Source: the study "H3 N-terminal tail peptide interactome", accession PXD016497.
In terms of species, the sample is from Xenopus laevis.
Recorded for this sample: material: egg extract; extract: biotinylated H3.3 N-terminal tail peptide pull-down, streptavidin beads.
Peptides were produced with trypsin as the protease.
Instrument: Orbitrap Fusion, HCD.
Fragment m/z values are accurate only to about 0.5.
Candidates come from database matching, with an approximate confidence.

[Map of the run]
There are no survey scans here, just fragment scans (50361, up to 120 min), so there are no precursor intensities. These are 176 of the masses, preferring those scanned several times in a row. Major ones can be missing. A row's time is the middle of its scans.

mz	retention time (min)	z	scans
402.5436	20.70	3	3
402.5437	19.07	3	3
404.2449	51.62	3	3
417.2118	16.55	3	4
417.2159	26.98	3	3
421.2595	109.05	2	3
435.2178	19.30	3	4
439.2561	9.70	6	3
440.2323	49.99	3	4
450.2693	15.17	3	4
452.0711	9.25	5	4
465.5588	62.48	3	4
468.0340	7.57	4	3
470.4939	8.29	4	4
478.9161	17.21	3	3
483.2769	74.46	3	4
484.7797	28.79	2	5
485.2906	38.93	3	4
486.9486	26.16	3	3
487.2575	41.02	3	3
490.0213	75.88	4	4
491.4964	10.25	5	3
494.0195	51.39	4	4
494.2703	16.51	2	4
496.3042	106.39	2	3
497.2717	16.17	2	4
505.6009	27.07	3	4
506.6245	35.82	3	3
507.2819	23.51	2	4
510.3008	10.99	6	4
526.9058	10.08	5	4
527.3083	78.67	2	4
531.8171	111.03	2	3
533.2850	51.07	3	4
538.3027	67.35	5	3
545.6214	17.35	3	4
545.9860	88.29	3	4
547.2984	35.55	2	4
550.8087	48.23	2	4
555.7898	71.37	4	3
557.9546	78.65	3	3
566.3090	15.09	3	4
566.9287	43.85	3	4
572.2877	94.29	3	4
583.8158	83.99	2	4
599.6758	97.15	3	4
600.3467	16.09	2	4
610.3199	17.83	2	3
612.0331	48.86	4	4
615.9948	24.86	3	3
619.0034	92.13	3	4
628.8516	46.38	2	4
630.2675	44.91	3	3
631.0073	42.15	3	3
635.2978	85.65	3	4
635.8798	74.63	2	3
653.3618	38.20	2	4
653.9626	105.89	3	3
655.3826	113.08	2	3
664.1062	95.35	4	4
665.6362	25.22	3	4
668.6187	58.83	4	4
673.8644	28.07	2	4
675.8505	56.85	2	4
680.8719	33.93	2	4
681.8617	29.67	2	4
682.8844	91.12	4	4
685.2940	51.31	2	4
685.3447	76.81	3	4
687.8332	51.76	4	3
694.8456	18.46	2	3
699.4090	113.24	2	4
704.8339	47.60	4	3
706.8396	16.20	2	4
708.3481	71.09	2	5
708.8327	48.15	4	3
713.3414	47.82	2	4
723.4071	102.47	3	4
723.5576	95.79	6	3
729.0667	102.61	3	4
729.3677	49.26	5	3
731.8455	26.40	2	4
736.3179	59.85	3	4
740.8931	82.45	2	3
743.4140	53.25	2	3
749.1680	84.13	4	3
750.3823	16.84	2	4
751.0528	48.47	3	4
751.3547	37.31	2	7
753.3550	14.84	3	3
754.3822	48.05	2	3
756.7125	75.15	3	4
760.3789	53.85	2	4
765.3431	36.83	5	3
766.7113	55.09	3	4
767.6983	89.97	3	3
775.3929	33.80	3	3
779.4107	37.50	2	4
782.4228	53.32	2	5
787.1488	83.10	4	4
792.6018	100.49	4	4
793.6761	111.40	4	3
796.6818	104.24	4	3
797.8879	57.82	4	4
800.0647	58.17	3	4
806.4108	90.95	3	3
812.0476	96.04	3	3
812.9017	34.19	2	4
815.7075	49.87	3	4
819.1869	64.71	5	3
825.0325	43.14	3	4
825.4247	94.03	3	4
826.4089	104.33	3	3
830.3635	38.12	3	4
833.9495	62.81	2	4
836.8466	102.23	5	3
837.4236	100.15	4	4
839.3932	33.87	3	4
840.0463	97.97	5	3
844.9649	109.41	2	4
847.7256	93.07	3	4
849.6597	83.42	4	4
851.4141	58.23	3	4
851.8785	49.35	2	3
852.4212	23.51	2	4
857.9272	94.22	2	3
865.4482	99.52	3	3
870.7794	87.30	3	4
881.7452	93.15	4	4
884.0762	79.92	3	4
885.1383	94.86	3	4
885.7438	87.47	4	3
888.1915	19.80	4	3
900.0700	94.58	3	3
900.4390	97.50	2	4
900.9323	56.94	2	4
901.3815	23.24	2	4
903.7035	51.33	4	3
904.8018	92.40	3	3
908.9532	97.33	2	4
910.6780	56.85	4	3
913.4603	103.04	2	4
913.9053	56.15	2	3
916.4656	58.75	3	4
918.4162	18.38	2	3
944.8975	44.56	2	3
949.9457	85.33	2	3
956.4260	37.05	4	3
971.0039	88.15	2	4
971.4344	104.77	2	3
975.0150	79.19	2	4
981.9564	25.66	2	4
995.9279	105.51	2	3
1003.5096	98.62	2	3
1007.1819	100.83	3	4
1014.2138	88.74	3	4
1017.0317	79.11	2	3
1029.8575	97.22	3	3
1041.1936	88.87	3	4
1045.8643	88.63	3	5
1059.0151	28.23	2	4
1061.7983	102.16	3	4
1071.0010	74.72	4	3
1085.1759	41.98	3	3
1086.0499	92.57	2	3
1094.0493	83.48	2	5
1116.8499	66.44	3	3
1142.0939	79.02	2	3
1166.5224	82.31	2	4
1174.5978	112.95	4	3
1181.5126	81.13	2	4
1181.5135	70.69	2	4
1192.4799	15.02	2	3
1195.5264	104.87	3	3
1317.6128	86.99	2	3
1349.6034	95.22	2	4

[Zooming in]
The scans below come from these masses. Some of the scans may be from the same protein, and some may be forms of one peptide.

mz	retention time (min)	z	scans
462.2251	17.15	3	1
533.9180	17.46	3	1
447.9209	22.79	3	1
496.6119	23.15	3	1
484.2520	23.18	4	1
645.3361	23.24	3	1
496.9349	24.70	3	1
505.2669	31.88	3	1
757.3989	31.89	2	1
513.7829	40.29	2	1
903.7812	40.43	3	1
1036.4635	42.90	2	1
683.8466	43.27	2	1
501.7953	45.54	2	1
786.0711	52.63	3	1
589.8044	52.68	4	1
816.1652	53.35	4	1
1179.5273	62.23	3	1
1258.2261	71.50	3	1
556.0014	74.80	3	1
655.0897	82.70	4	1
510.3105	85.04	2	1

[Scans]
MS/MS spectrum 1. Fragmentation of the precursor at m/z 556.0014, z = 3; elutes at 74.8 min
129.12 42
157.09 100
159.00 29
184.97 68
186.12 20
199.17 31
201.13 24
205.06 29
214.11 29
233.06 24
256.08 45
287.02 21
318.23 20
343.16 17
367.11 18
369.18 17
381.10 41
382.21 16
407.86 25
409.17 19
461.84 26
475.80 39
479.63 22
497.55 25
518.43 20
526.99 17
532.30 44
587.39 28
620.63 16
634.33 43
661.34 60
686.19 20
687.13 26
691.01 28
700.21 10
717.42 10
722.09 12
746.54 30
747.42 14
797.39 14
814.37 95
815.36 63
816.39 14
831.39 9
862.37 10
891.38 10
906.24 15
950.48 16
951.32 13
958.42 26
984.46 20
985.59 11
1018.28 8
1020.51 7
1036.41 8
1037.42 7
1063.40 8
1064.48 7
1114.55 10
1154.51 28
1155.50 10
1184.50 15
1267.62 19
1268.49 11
Top candidate: AIAIIAEGIPEALTRK
P(correct): 90%
Protein: ATP-citrate synthase (acly.L, A0A8J0TTH1)
Marked peaks: {"y1-H2O": 129.12, "a2": 157.09, "b2": 184.97, "b3": 256.08, "b4": 369.18, "y7++": 407.86, "y15+++": 532.30, "y6": 717.42, "y7-NH3": 797.39, "y7": 814.37, "y7 isotope": 815.36, "y9": 984.46, "y9 isotope": 985.59, "y11": 1184.50}

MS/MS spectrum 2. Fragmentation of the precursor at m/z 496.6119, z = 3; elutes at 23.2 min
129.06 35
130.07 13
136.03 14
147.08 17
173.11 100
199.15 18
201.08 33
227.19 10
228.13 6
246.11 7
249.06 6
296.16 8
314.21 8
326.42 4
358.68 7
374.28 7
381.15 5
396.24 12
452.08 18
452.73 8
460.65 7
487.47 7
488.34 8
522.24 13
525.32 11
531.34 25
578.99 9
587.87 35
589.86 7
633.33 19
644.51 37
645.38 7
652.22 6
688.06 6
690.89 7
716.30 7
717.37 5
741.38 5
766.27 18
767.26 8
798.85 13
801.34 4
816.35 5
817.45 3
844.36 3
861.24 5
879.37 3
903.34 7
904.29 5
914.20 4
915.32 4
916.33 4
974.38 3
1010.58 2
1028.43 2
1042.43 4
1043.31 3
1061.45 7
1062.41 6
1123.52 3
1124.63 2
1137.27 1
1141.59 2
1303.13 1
Top candidate: SLLLSAHGGYDKVK
P(correct): 99%
Protein: Enoyl reductase (ER) domain-containing protein (XELAEV_18043844mg, A0A974BXQ3)
Marked peaks: {"y1-H2O": 129.06, "imm(Y)": 136.03, "y1": 147.08, "a2": 173.11, "b2": 201.08, "y2": 246.11, "b3": 314.21, "y3": 374.28, "y8++": 452.08, "y10-H2O++": 522.24, "y10++": 531.34, "y11-H2O++": 578.99, "y11++": 587.87, "y12++": 644.51, "y5": 652.22, "y7": 766.27, "y7 isotope": 767.26, "y8": 903.34, "y8 isotope": 904.29, "y9": 974.38, "y10": 1061.45}

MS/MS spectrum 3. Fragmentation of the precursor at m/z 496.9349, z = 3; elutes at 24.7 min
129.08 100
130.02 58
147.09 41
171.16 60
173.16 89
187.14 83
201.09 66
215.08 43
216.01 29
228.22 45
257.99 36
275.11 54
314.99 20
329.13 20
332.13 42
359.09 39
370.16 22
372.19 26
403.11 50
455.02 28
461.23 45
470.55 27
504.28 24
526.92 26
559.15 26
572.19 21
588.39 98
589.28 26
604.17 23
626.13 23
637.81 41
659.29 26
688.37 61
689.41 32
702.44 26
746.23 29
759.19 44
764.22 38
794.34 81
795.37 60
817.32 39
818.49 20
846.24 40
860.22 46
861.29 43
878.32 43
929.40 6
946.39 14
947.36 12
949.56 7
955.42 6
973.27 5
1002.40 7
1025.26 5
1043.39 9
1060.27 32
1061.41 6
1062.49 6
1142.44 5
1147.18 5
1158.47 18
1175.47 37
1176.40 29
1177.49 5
Top candidate: LTVDNEDIQSVKK
P(correct): 99%
Protein: Uncharacterized protein LOC108707872 (LOC108707872, A0A8J0UC80)
Marked peaks: {"y1-H2O": 129.08, "y1": 147.09, "a2": 187.14, "b2": 215.08, "y2": 275.11, "y4": 461.23, "y5-NH3": 572.19, "y10++": 588.39, "y5": 589.28, "y11++": 637.81, "y12++": 688.37, "y6": 702.44, "y7": 817.32, "y7 isotope": 818.49, "y8-NH3": 929.40, "y8": 946.39, "y10-NH3": 1158.47, "y10": 1175.47, "y10 isotope": 1176.40}

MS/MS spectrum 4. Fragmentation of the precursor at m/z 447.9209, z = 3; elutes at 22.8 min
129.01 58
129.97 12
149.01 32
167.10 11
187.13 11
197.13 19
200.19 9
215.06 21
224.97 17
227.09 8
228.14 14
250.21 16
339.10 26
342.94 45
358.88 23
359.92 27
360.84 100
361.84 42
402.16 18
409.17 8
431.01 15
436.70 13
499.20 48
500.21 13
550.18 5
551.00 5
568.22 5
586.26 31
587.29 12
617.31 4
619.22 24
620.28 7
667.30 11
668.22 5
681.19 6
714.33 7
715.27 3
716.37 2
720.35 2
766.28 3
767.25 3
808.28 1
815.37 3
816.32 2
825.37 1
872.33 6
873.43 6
Top candidate: ELNLGTKSPGVAR
P(correct): 99%
Protein: Programmed cell death protein 4 (MGC69154, A0A8J1LID9)
Marked peaks: {"a2": 215.06, "b2-H2O": 224.97, "y2-H2O": 228.14, "y5++": 250.21, "b3-H2O": 339.10, "y4": 402.16, "y9++": 436.70, "y5": 499.20, "y5 isotope": 500.21, "y11++": 550.18, "y6-H2O": 568.22, "y6": 586.26, "y6 isotope": 587.29, "y7": 714.33, "y7 isotope": 715.27, "y8": 815.37, "y9": 872.33}

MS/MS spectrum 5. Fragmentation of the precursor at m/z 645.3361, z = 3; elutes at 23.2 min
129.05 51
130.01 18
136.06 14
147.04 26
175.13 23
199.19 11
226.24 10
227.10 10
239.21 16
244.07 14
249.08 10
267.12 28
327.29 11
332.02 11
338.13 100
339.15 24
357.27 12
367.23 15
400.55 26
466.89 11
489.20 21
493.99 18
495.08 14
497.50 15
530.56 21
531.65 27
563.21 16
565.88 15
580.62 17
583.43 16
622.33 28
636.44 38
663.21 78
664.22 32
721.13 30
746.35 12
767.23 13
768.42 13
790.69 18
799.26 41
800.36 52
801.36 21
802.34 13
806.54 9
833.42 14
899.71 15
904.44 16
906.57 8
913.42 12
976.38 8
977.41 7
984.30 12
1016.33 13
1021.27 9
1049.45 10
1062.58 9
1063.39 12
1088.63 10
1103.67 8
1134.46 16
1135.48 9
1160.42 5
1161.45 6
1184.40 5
Top candidate: HENLKENGVLHPIDYR
P(correct): 99%
Protein: Enoyl reductase (ER) domain-containing protein (XELAEV_18043844mg, A0A974BXQ3)
Marked peaks: {"imm(Y)": 136.06, "y1": 175.13, "b2-H2O": 249.08, "b2": 267.12, "y2": 338.13, "y9+++": 357.27, "b5": 622.33, "b11++": 636.44, "y5": 663.21, "y5 isotope": 664.22, "y12++": 721.13, "b14++": 799.26, "y6": 800.36, "y6 isotope": 801.36, "y7": 913.42, "b9": 1021.27, "b10": 1134.46, "b10 isotope": 1135.48}

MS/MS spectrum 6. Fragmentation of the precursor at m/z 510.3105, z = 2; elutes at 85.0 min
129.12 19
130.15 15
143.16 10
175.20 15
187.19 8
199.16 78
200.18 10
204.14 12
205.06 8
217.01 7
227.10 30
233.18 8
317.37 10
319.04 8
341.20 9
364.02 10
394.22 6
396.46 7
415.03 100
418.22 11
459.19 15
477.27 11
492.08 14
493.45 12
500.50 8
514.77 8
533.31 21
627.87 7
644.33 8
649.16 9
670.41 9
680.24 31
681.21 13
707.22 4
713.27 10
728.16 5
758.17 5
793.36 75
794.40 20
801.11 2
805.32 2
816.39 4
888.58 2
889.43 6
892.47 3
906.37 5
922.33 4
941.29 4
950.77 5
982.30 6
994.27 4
Top candidate: LLLFDTIGK
P(correct): 99%
Protein: DEP domain-containing protein 7 (depdc7, Q6AZT6)
Marked peaks: {"y1-H2O": 129.12, "y2-NH3": 187.19, "a2": 199.16, "y2": 204.14, "b2": 227.10, "y3": 317.37, "y4": 418.22, "y5": 533.31, "y6": 680.24, "y6 isotope": 681.21, "y7": 793.36, "y7 isotope": 794.40, "b7": 816.39, "y8-H2O": 888.58, "y8-NH3": 889.43, "y8": 906.37}

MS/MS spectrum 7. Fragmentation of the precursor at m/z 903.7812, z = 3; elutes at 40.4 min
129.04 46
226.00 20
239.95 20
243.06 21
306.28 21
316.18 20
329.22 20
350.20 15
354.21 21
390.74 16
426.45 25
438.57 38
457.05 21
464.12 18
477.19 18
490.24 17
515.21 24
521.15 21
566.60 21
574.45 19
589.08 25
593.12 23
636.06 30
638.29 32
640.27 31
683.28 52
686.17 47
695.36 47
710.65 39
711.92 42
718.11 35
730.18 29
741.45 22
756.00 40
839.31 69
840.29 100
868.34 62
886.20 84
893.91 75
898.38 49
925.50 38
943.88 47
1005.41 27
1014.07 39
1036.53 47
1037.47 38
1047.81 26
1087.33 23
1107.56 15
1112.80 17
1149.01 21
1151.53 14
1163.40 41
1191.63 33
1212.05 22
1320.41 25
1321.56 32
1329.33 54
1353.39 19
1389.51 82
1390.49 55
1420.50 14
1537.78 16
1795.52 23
Top candidate: KEQEPAPPQDTVPQQPNDYLMRK
P(correct): 90%
Protein: LOC494786 protein (tprg1.S, Q63ZK7)
Marked peaks: {"y1-H2O": 129.04, "b7++": 390.74, "y11+++": 464.12, "b4": 515.21, "b6": 683.28, "y11++": 695.36, "y5": 710.65, "b16++": 886.20, "b9": 1005.41, "y17++": 1014.07, "y8": 1036.53, "y8 isotope": 1037.47, "b12": 1320.41, "y11": 1389.51, "y11 isotope": 1390.49}

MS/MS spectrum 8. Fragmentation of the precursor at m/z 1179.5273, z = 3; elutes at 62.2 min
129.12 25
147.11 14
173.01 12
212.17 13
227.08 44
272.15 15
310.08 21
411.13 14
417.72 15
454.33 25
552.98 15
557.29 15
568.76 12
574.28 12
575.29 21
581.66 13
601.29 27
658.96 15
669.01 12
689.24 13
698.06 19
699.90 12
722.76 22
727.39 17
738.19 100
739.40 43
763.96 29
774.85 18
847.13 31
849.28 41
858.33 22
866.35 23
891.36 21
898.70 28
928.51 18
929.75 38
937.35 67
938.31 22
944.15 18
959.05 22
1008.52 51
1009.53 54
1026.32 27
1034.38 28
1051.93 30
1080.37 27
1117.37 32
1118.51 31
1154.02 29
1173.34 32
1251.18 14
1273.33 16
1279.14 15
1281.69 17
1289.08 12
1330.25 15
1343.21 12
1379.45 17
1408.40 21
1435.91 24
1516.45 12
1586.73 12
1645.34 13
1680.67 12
Top candidate: AEESNKAEEQ[Deamidated]PETAAEAAAAEEEAAAAQPETTYK
P(correct): 55%
Alternatives: AEESN[Deamidated]KAEEQPETAAEAAAAEEEAAAAQPETTYK, 35%
Protein: Enoyl reductase (ER) domain-containing protein (XELAEV_18043844mg, A0A974BXQ3)
Marked peaks for the leading candidate: {"y1-H2O": 129.12, "y1": 147.11, "a2": 173.01, "y2": 310.08, "y3": 411.13, "b13++": 722.76, "y6": 738.19, "y7-NH3 or b16-H2O++": 849.28, "b16++": 858.33, "y7": 866.35, "b18++": 929.75, "y8": 937.35, "y8 isotope": 938.31, "y9": 1008.52, "b10": 1117.37, "precursor-H2O+++": 1173.34, "b15": 1586.73}

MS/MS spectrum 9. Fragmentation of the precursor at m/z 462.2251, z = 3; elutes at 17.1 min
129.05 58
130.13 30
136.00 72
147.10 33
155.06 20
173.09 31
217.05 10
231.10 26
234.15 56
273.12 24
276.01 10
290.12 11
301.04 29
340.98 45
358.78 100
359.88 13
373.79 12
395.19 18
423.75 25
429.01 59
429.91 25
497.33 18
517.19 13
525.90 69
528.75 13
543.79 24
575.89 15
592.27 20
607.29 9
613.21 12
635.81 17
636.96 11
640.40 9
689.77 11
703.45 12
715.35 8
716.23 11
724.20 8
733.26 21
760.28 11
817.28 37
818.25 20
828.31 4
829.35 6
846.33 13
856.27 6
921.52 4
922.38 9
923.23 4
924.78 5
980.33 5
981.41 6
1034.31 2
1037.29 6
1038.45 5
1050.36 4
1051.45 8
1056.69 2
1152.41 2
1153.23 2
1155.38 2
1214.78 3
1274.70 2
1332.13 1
Top candidate: NGYGFINRNDSK
P(correct): 99%
Protein: Y-box-binding protein 2-B (ybx2-b, P45441)
Marked peaks: {"y1-H2O": 129.05, "imm(Y)": 136.00, "y1": 147.10, "b2-NH3": 155.06, "y2-NH3": 217.05, "y2": 234.15, "y7++": 423.75, "y8++": 497.33, "y9++": 525.90, "y10++": 607.29, "y11++": 635.81, "y6-H2O": 715.35, "y6": 733.26, "y7-H2O": 828.31, "y7-NH3": 829.35, "y7": 846.33, "b8": 922.38, "b8 isotope": 923.23, "y9": 1050.36}

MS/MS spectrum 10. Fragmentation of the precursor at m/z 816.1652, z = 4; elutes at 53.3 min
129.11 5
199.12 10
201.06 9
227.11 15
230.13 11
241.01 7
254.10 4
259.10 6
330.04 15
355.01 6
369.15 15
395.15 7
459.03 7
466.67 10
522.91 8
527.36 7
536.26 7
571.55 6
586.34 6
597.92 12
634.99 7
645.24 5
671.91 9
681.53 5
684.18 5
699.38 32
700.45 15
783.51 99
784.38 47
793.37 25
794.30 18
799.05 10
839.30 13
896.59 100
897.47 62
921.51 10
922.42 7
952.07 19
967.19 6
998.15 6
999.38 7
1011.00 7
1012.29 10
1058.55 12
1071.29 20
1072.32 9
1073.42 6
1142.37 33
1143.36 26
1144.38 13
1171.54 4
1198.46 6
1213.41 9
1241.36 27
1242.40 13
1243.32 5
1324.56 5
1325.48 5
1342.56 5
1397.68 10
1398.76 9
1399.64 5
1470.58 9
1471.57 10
Top candidate: [Acetyl]-SEAEPRETEAVTQPEPAPEIHKPDIVPPR
P(correct): 99%
Protein: Y-box-binding protein 2-B (ybx2-b, P45441)
Marked peaks: {"b4++": 230.13, "b2-H2O": 241.01, "y2-H2O": 254.10, "b2": 259.10, "b3": 330.04, "y3": 369.15, "b4": 459.03, "b9++": 536.26, "y10++": 586.34, "y16+++": 597.92, "b12++": 671.91, "y12++": 699.38, "y14++": 783.51, "y7": 793.37, "y16++": 896.59, "y8": 921.51, "y8 isotope": 922.42, "y18++": 1011.00, "y9": 1058.55, "b9": 1071.29, "b9 isotope": 1072.32, "b10": 1142.37, "b10 isotope": 1143.36, "y10": 1171.54, "a11": 1213.41, "b11": 1241.36, "b11 isotope": 1242.40, "b12-H2O": 1324.56, "b12-NH3": 1325.48, "b12": 1342.56, "y12": 1397.68, "y12 isotope": 1398.76, "b13": 1470.58, "b13 isotope": 1471.57}

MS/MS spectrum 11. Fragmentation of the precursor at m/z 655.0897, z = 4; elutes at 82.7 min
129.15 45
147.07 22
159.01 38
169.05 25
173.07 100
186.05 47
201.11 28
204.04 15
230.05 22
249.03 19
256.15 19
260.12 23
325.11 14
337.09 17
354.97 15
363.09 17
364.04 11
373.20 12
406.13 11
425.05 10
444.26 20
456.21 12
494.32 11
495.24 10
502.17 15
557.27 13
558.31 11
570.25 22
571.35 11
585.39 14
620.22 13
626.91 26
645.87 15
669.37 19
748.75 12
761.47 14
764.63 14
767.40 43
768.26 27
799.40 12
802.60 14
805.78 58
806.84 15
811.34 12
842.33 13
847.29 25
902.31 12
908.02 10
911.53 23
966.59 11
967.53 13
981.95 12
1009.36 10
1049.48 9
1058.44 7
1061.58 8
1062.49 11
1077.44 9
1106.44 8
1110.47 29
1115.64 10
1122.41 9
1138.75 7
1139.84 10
Top candidate: NVKPMVQEYFEHGDTGEVIALLK
P(correct): 99%
Protein: Programmed cell death protein 4 (MGC69154, A0A8J1LID9)
Marked peaks: {"y1-H2O": 129.15, "y1": 147.07, "a2": 186.05, "y2": 260.12, "b3-NH3": 325.11, "y3": 373.20, "y4": 444.26, "y5": 557.27, "b5": 570.25, "b5 isotope": 571.35, "y12++": 626.91, "b6": 669.37, "b16-H2O++": 908.02, "y10": 1058.44, "a9": 1061.58, "y11": 1115.64, "y20++": 1138.75}

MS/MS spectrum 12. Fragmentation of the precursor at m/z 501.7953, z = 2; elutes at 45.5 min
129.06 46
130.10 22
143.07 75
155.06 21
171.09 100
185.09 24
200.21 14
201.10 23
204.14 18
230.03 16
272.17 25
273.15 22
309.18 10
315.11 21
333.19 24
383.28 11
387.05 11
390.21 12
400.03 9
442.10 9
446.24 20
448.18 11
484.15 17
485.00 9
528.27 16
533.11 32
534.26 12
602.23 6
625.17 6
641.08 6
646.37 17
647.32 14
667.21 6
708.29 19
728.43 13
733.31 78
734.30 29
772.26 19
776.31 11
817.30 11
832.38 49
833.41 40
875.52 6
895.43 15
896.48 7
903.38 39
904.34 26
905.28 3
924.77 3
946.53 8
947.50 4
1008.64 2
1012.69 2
Top candidate: VAVSLSLEGK
P(correct): 99%
Protein: Programmed cell death protein 4 (MGC69154, A0A8J1LID9)
Marked peaks: {"y1-H2O": 129.06, "a2": 143.07, "b2": 171.09, "y2": 204.14, "y3-H2O": 315.11, "y3": 333.19, "y4": 446.24, "y5": 533.11, "y5 isotope": 534.26, "y6": 646.37, "y7": 733.31, "y7 isotope": 734.30, "y8": 832.38, "y9": 903.38, "y9 isotope": 904.34}

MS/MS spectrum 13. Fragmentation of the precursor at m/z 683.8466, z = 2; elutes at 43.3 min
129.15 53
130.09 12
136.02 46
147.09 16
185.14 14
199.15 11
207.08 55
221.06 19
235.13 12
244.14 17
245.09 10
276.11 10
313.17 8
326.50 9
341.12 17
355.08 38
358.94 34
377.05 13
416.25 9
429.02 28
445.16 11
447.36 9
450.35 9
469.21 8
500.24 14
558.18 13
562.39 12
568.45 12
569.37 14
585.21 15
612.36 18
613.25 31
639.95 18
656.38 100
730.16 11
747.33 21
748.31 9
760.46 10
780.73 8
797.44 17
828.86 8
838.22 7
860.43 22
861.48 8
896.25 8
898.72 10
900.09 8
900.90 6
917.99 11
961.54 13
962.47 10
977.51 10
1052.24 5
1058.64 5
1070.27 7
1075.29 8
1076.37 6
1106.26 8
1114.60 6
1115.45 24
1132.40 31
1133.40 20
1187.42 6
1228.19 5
Top candidate: AYGNTIQELTEK
P(correct): 99%
Protein: Uncharacterized protein LOC108707872 (LOC108707872, A0A8J0UC80)
Marked peaks: {"y1-H2O": 129.15, "imm(Y)": 136.02, "y1": 147.09, "a2": 207.08, "b2": 235.13, "y2": 276.11, "y3": 377.05, "y6": 747.33, "y7": 860.43, "y7 isotope": 861.48, "y8": 961.54, "y8 isotope": 962.47, "y10-H2O": 1114.60, "y10": 1132.40, "y10 isotope": 1133.40}

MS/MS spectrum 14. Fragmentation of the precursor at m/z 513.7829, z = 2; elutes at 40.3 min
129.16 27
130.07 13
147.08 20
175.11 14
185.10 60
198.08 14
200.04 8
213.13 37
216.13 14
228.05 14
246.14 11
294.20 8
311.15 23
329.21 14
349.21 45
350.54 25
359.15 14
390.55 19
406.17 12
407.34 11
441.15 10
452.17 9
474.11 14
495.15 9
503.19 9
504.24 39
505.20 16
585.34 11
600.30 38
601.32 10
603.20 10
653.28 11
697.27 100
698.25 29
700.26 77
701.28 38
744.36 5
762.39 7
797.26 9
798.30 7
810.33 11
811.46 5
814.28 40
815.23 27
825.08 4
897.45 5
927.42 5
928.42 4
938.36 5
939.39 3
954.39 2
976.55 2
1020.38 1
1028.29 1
Top candidate: VLNPEDIAR
P(correct): 99%
Protein: Programmed cell death protein 4 (MGC69154, A0A8J1LID9)
Marked peaks: {"y1": 175.11, "a2": 185.10, "b2": 213.13, "y2-H2O": 228.05, "y2": 246.14, "y6++": 350.54, "y3": 359.15, "b4-H2O": 406.17, "y4": 474.11, "y5": 603.20, "y6": 700.26, "y6 isotope": 701.28, "y7-NH3": 797.26, "y7": 814.28, "y7 isotope": 815.23, "y8": 927.42}

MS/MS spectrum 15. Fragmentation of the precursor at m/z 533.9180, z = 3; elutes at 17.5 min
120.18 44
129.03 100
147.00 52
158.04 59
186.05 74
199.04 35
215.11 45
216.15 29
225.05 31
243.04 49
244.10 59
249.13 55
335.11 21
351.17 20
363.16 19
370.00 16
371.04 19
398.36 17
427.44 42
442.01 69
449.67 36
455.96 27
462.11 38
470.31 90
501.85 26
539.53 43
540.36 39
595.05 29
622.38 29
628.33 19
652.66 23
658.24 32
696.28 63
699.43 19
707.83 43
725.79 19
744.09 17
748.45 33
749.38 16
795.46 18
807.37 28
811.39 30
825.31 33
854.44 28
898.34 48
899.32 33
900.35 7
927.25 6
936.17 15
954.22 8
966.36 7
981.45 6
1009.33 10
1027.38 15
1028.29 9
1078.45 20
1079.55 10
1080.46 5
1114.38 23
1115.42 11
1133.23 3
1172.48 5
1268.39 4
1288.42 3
Top candidate: NAGNESESGGAFKGFK
P(correct): 99%
Protein: Nuclear pore complex protein Nup50 (nup50.L, A0A8J1MHF5)
Marked peaks: {"imm(F)": 120.18, "y1-H2O": 129.03, "y1": 147.00, "a2": 158.04, "b2": 186.05, "a3": 215.11, "b3-H2O": 225.05, "b3": 243.04, "y3": 351.17, "y9++": 449.67, "y12++": 622.38, "y14++": 707.83, "y8": 811.39, "y9": 898.34, "y9 isotope": 899.32, "y10": 1027.38, "y10 isotope": 1028.29, "y11": 1114.38, "y11 isotope": 1115.42, "b14-H2O": 1288.42}

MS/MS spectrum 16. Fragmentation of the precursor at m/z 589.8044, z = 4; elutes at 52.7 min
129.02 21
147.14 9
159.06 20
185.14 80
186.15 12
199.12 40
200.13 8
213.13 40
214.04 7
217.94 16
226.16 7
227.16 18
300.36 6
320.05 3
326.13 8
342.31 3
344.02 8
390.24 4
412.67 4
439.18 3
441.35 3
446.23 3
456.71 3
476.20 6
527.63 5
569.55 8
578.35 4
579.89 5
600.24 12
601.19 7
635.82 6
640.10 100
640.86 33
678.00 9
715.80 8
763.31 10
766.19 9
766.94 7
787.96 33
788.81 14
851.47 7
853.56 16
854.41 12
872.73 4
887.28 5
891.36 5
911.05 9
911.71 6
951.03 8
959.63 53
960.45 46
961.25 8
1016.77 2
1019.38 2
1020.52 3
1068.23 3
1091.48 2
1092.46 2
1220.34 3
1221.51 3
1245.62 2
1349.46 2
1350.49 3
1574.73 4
Top candidate: VILIPDMPKEEAEKDATEEAK
P(correct): 99%
Protein: Enoyl reductase (ER) domain-containing protein (XELAEV_18043844mg, A0A974BXQ3)
Marked peaks: {"y1-H2O": 129.02, "y1": 147.14, "a2": 185.14, "b2": 213.13, "y2": 217.94, "b3": 326.13, "b4": 439.18, "y8++": 446.23, "y4": 476.20, "y17+++": 640.10, "y18+++": 678.00, "y19+++": 715.80, "y7": 763.31, "y14++": 787.96, "a8": 851.47, "y15++": 853.56, "y8": 891.36, "y16++": 911.05, "y17++": 959.63, "y9": 1020.52, "y10": 1091.48, "y10 isotope": 1092.46, "y11": 1220.34, "y11 isotope": 1221.51, "y12": 1349.46, "y14": 1574.73}

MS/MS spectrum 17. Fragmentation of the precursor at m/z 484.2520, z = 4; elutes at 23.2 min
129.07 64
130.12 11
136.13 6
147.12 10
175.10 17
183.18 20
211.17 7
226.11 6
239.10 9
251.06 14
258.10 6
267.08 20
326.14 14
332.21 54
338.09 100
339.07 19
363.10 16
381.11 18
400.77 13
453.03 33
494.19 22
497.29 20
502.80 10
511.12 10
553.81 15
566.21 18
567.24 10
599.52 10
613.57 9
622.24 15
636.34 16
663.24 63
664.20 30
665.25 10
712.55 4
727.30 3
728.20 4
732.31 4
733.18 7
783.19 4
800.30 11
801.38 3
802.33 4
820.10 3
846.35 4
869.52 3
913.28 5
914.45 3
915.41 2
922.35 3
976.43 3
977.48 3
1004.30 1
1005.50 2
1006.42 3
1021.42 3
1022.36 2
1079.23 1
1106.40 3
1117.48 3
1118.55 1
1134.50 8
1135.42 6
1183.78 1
Same neutral mass as scan 5, in a different charge state and at about the same time. Recurring here: scan 5's b9, b10, b11++, y1, y2, y5, y6 and y7.
Top candidate: HENLKENGVLHPIDYR
P(correct): 99%
Protein: Enoyl reductase (ER) domain-containing protein (XELAEV_18043844mg, A0A974BXQ3)
Marked peaks: {"imm(Y)": 136.13, "y1": 175.10, "a2": 239.10, "b2": 267.08, "y5++": 332.21, "y2": 338.09, "b3-H2O": 363.10, "b3": 381.11, "y6++": 400.77, "y3": 453.03, "b4": 494.19, "b9++": 511.12, "y4": 566.21, "y15+++": 599.52, "b5": 622.24, "b11++": 636.34, "y5": 663.24, "y5 isotope": 664.20, "b13-H2O++": 732.31, "y6": 800.30, "y6 isotope": 801.38, "y7": 913.28, "y7 isotope": 914.45, "b8": 922.35, "b9": 1021.42, "b9 isotope": 1022.36, "b10-NH3": 1117.48, "b10-NH3 isotope": 1118.55, "b10": 1134.50, "b10 isotope": 1135.42}

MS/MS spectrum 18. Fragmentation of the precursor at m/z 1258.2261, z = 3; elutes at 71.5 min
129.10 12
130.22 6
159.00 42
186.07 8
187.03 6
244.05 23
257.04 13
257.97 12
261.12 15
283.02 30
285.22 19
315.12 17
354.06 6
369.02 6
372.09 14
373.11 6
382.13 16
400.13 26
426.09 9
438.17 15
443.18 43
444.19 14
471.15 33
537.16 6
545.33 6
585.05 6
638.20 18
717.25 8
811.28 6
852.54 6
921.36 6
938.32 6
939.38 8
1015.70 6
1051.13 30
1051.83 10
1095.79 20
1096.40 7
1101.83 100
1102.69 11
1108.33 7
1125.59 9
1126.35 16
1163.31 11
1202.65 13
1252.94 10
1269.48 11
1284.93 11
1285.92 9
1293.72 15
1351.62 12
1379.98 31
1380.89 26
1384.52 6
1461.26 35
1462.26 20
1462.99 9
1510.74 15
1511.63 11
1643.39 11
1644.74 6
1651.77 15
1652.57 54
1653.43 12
Top candidate: GVWGAPGQVYGDQELDARDPNYDESDQGDTVYQK
P(correct): 90%
Protein: Programmed cell death protein 4 (MGC69154, A0A8J1LID9)
Marked peaks: {"a2 or y1-H2O": 129.10, "imm(W)": 159.00, "y2-H2O": 257.04, "a3": 315.12, "a4": 372.09, "b4-H2O": 382.13, "b4": 400.13, "y3": 438.17, "a5": 443.18, "b5": 471.15, "y4": 537.16, "y5": 638.20, "b9": 852.54, "y8-NH3": 921.36, "y8": 938.32, "y18++": 1051.13, "y29+++": 1101.83, "y19++": 1108.33, "y11": 1269.48, "y22++": 1293.72, "y24++": 1379.98, "y12": 1384.52, "y25++": 1461.26, "b28++ or y26++": 1510.74, "y29++": 1651.77}

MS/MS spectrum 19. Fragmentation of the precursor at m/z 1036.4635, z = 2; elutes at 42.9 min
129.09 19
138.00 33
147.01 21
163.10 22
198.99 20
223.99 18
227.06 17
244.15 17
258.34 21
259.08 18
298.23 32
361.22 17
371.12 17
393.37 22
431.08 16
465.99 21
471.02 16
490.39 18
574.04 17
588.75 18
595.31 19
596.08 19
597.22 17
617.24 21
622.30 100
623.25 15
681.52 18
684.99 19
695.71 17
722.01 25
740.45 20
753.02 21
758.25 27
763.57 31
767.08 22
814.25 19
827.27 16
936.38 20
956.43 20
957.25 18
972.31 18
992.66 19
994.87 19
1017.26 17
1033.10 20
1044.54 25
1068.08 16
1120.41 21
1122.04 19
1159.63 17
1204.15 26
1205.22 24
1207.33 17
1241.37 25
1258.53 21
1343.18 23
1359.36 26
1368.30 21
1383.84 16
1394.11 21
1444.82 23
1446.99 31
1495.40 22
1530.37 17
Top candidate: NNSVGLQEAYDGSDPSYQK
P(correct): 25%
Protein: AT-rich interactive domain-containing protein 1A isoform X1 (LOC108708921, A0A8J0UAS1), if the peptide is right
Marked peaks: {"y1-H2O": 129.09, "y1": 147.01, "b3-H2O": 298.23, "y5": 622.30, "y5 isotope": 623.25, "a8": 814.25, "y10": 1159.63, "y12": 1359.36}

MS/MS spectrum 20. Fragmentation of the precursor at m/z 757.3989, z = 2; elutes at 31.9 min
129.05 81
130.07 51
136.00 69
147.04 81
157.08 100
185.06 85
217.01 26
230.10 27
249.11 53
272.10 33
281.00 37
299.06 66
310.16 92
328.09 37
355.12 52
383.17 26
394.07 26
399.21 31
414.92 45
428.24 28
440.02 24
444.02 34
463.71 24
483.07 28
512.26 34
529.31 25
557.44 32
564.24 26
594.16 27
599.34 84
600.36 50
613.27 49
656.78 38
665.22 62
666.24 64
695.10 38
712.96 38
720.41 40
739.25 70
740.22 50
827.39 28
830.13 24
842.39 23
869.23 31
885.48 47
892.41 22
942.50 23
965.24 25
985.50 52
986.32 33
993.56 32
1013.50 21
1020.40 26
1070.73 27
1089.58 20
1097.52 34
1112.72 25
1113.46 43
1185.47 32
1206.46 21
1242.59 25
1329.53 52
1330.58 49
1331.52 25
Top candidate: AISEQTGKEFLYK
P(correct): 99%
Protein: ATP-citrate synthase (acly.L, A0A8J0TTH1)
Marked peaks: {"y1-H2O": 129.05, "imm(Y)": 136.00, "y1": 147.04, "a2": 157.08, "b2": 185.06, "b3": 272.10, "y2": 310.16, "b4-H2O": 383.17, "b5": 529.31, "y9++": 557.44, "y11++": 665.22, "y6": 827.39, "y8": 985.50, "y8 isotope": 986.32, "y9": 1113.46, "y10": 1242.59, "y11": 1329.53, "y11 isotope": 1330.58}

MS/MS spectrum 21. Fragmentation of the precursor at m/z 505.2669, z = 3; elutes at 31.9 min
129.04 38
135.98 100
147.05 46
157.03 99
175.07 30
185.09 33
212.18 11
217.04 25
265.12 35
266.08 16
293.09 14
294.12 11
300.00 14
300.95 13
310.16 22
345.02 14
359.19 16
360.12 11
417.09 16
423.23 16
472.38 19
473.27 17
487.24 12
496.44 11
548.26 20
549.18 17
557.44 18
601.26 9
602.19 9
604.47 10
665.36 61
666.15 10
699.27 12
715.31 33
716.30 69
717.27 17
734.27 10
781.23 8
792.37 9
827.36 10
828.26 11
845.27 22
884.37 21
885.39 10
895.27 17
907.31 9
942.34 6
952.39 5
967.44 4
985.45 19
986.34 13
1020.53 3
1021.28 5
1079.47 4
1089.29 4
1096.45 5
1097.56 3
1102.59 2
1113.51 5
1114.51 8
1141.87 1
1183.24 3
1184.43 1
Same neutral mass as scan 20, at another charge and at about the same time. Recurring here: scan 20's b2, y1, y2, y6, y8, y9, y9++ and y11++.
Top candidate: AISEQTGKEFLYK
P(correct): 99%
Protein: ATP-citrate synthase (acly.L, A0A8J0TTH1)
Marked peaks: {"y1-H2O": 129.04, "imm(Y)": 135.98, "y1": 147.05, "a2": 157.03, "b2": 185.09, "y3++": 212.18, "b5++": 265.12, "y2-NH3": 293.09, "y2": 310.16, "y3": 423.23, "y9-H2O++": 548.26, "y9++": 557.44, "y11++": 665.36, "y5": 699.27, "y6": 827.36, "y7": 884.37, "y7 isotope": 885.39, "y8-H2O": 967.44, "y8": 985.45, "y8 isotope": 986.34, "y9-NH3": 1096.45, "y9-NH3 isotope": 1097.56, "y9": 1113.51}

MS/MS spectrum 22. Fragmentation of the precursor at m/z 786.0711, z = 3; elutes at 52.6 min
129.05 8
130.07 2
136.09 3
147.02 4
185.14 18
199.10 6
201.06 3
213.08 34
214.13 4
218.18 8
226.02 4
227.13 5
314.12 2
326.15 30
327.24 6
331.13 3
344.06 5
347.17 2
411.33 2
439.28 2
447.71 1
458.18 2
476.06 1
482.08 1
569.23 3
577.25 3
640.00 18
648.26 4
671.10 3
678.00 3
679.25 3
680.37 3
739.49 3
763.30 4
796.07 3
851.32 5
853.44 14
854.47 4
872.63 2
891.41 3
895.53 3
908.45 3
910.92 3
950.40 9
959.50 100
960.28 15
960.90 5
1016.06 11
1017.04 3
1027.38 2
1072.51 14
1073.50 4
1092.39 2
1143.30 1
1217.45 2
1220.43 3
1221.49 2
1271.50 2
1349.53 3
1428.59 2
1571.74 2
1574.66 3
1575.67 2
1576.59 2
Same neutral mass as scan 16, at another charge and at about the same time. Shared peaks include scan 16's y8, y11, y12, y14, y15++, y16++, y17++ and y17+++.
Top candidate: VILIPDMPKEEAEKDATEEAK
P(correct): 99%
Protein: Enoyl reductase (ER) domain-containing protein (XELAEV_18043844mg, A0A974BXQ3)
Marked peaks: {"y1-H2O": 129.05, "y1": 147.02, "a2": 185.14, "y2-NH3": 201.06, "b2": 213.08, "y2": 218.18, "b3": 326.15, "y3": 347.17, "b4": 439.28, "y5": 577.25, "y17+++": 640.00, "y6": 648.26, "y13++": 739.49, "y7": 763.30, "y15++": 853.44, "y8": 891.41, "y16++": 910.92, "y17-H2O++": 950.40, "y17++": 959.50, "y18++": 1016.06, "y19++": 1072.51, "y11": 1220.43, "y11 isotope": 1221.49, "y12": 1349.53, "y14": 1574.66, "y14 isotope": 1575.67}

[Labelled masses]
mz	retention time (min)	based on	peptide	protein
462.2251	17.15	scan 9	NGYGFINRNDSK	ybx2-b
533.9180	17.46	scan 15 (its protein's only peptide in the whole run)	NAGNESESGGAFKGFK	nup50.L (rests on one peptide)
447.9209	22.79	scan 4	ELNLGTKSPGVAR	Programmed cell death protein 4 (A0A8J1LID9)
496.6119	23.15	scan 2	SLLLSAHGGYDKVK	Enoyl reductase (ER) domain-containing protein (A0A974BXQ3)
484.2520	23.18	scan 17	HENLKENGVLHPIDYR	Enoyl reductase (ER) domain-containing protein (A0A974BXQ3)
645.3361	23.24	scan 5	HENLKENGVLHPIDYR	Enoyl reductase (ER) domain-containing protein (A0A974BXQ3)
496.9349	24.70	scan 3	LTVDNEDIQSVKK	Uncharacterized protein LOC108707872 (A0A8J0UC80)
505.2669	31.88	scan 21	AISEQTGKEFLYK	acly.L
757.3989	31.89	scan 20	AISEQTGKEFLYK	acly.L
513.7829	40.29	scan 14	VLNPEDIAR	Programmed cell death protein 4 (A0A8J1LID9)
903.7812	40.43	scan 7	KEQEPAPPQDTVPQQPNDYLMRK	tprg1.S
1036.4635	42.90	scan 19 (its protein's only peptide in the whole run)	NNSVGLQEAYDGSDPSYQK (only a guess)	AT-rich interactive domain-containing protein 1A isoform X1 (A0A8J0UAS1), if the peptide is right (rests on one peptide)
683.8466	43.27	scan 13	AYGNTIQELTEK	Uncharacterized protein LOC108707872 (A0A8J0UC80)
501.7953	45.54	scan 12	VAVSLSLEGK	Programmed cell death protein 4 (A0A8J1LID9)
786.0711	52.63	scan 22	VILIPDMPKEEAEKDATEEAK	Enoyl reductase (ER) domain-containing protein (A0A974BXQ3)
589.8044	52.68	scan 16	VILIPDMPKEEAEKDATEEAK	Enoyl reductase (ER) domain-containing protein (A0A974BXQ3)
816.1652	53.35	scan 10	[Acetyl]-SEAEPRETEAVTQPEPAPEIHKPDIVPPR	ybx2-b
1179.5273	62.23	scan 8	AEESNKAEEQ[Deamidated]PETAAEAAAAEEEAAAAQPETTYK (site uncertain)	Enoyl reductase (ER) domain-containing protein (A0A974BXQ3)
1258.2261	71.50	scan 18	GVWGAPGQVYGDQELDARDPNYDESDQGDTVYQK	Programmed cell death protein 4 (A0A8J1LID9)
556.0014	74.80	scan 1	AIAIIAEGIPEALTRK	acly.L
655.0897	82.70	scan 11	NVKPMVQEYFEHGDTGEVIALLK	Programmed cell death protein 4 (A0A8J1LID9)
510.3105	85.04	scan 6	LLLFDTIGK	depdc7

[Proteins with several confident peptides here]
- Scans 1, 20 and 21: 2 peptides of ATP-citrate synthase (acly.L, A0A8J0TTH1). These scans cover residues 5-17 and 594-609 of its 1102 residues.
- Scans 2, 5, 8, 16, 17 and 22: 4 peptides of Enoyl reductase (ER) domain-containing protein (XELAEV_18043844mg, A0A974BXQ3). These scans cover residues 41-88, 250-265 and 407-427 of its 483 residues.
- Scans 3 and 13: 2 peptides of Uncharacterized protein LOC108707872 (LOC108707872, A0A8J0UC80). These scans cover residues 1305-1317 and 4790-4801 of its 4909 residues.
- Scans 4, 11, 12, 14 and 18: 5 peptides of Programmed cell death protein 4 (MGC69154, A0A8J1LID9). These scans cover residues 139-172, 185-230 and 248-256 of its 484 residues.
- Scans 9 and 10: 2 peptides of Y-box-binding protein 2-B (ybx2-b, P45441). These scans cover residues 2-30 and 53-64 of its 324 residues.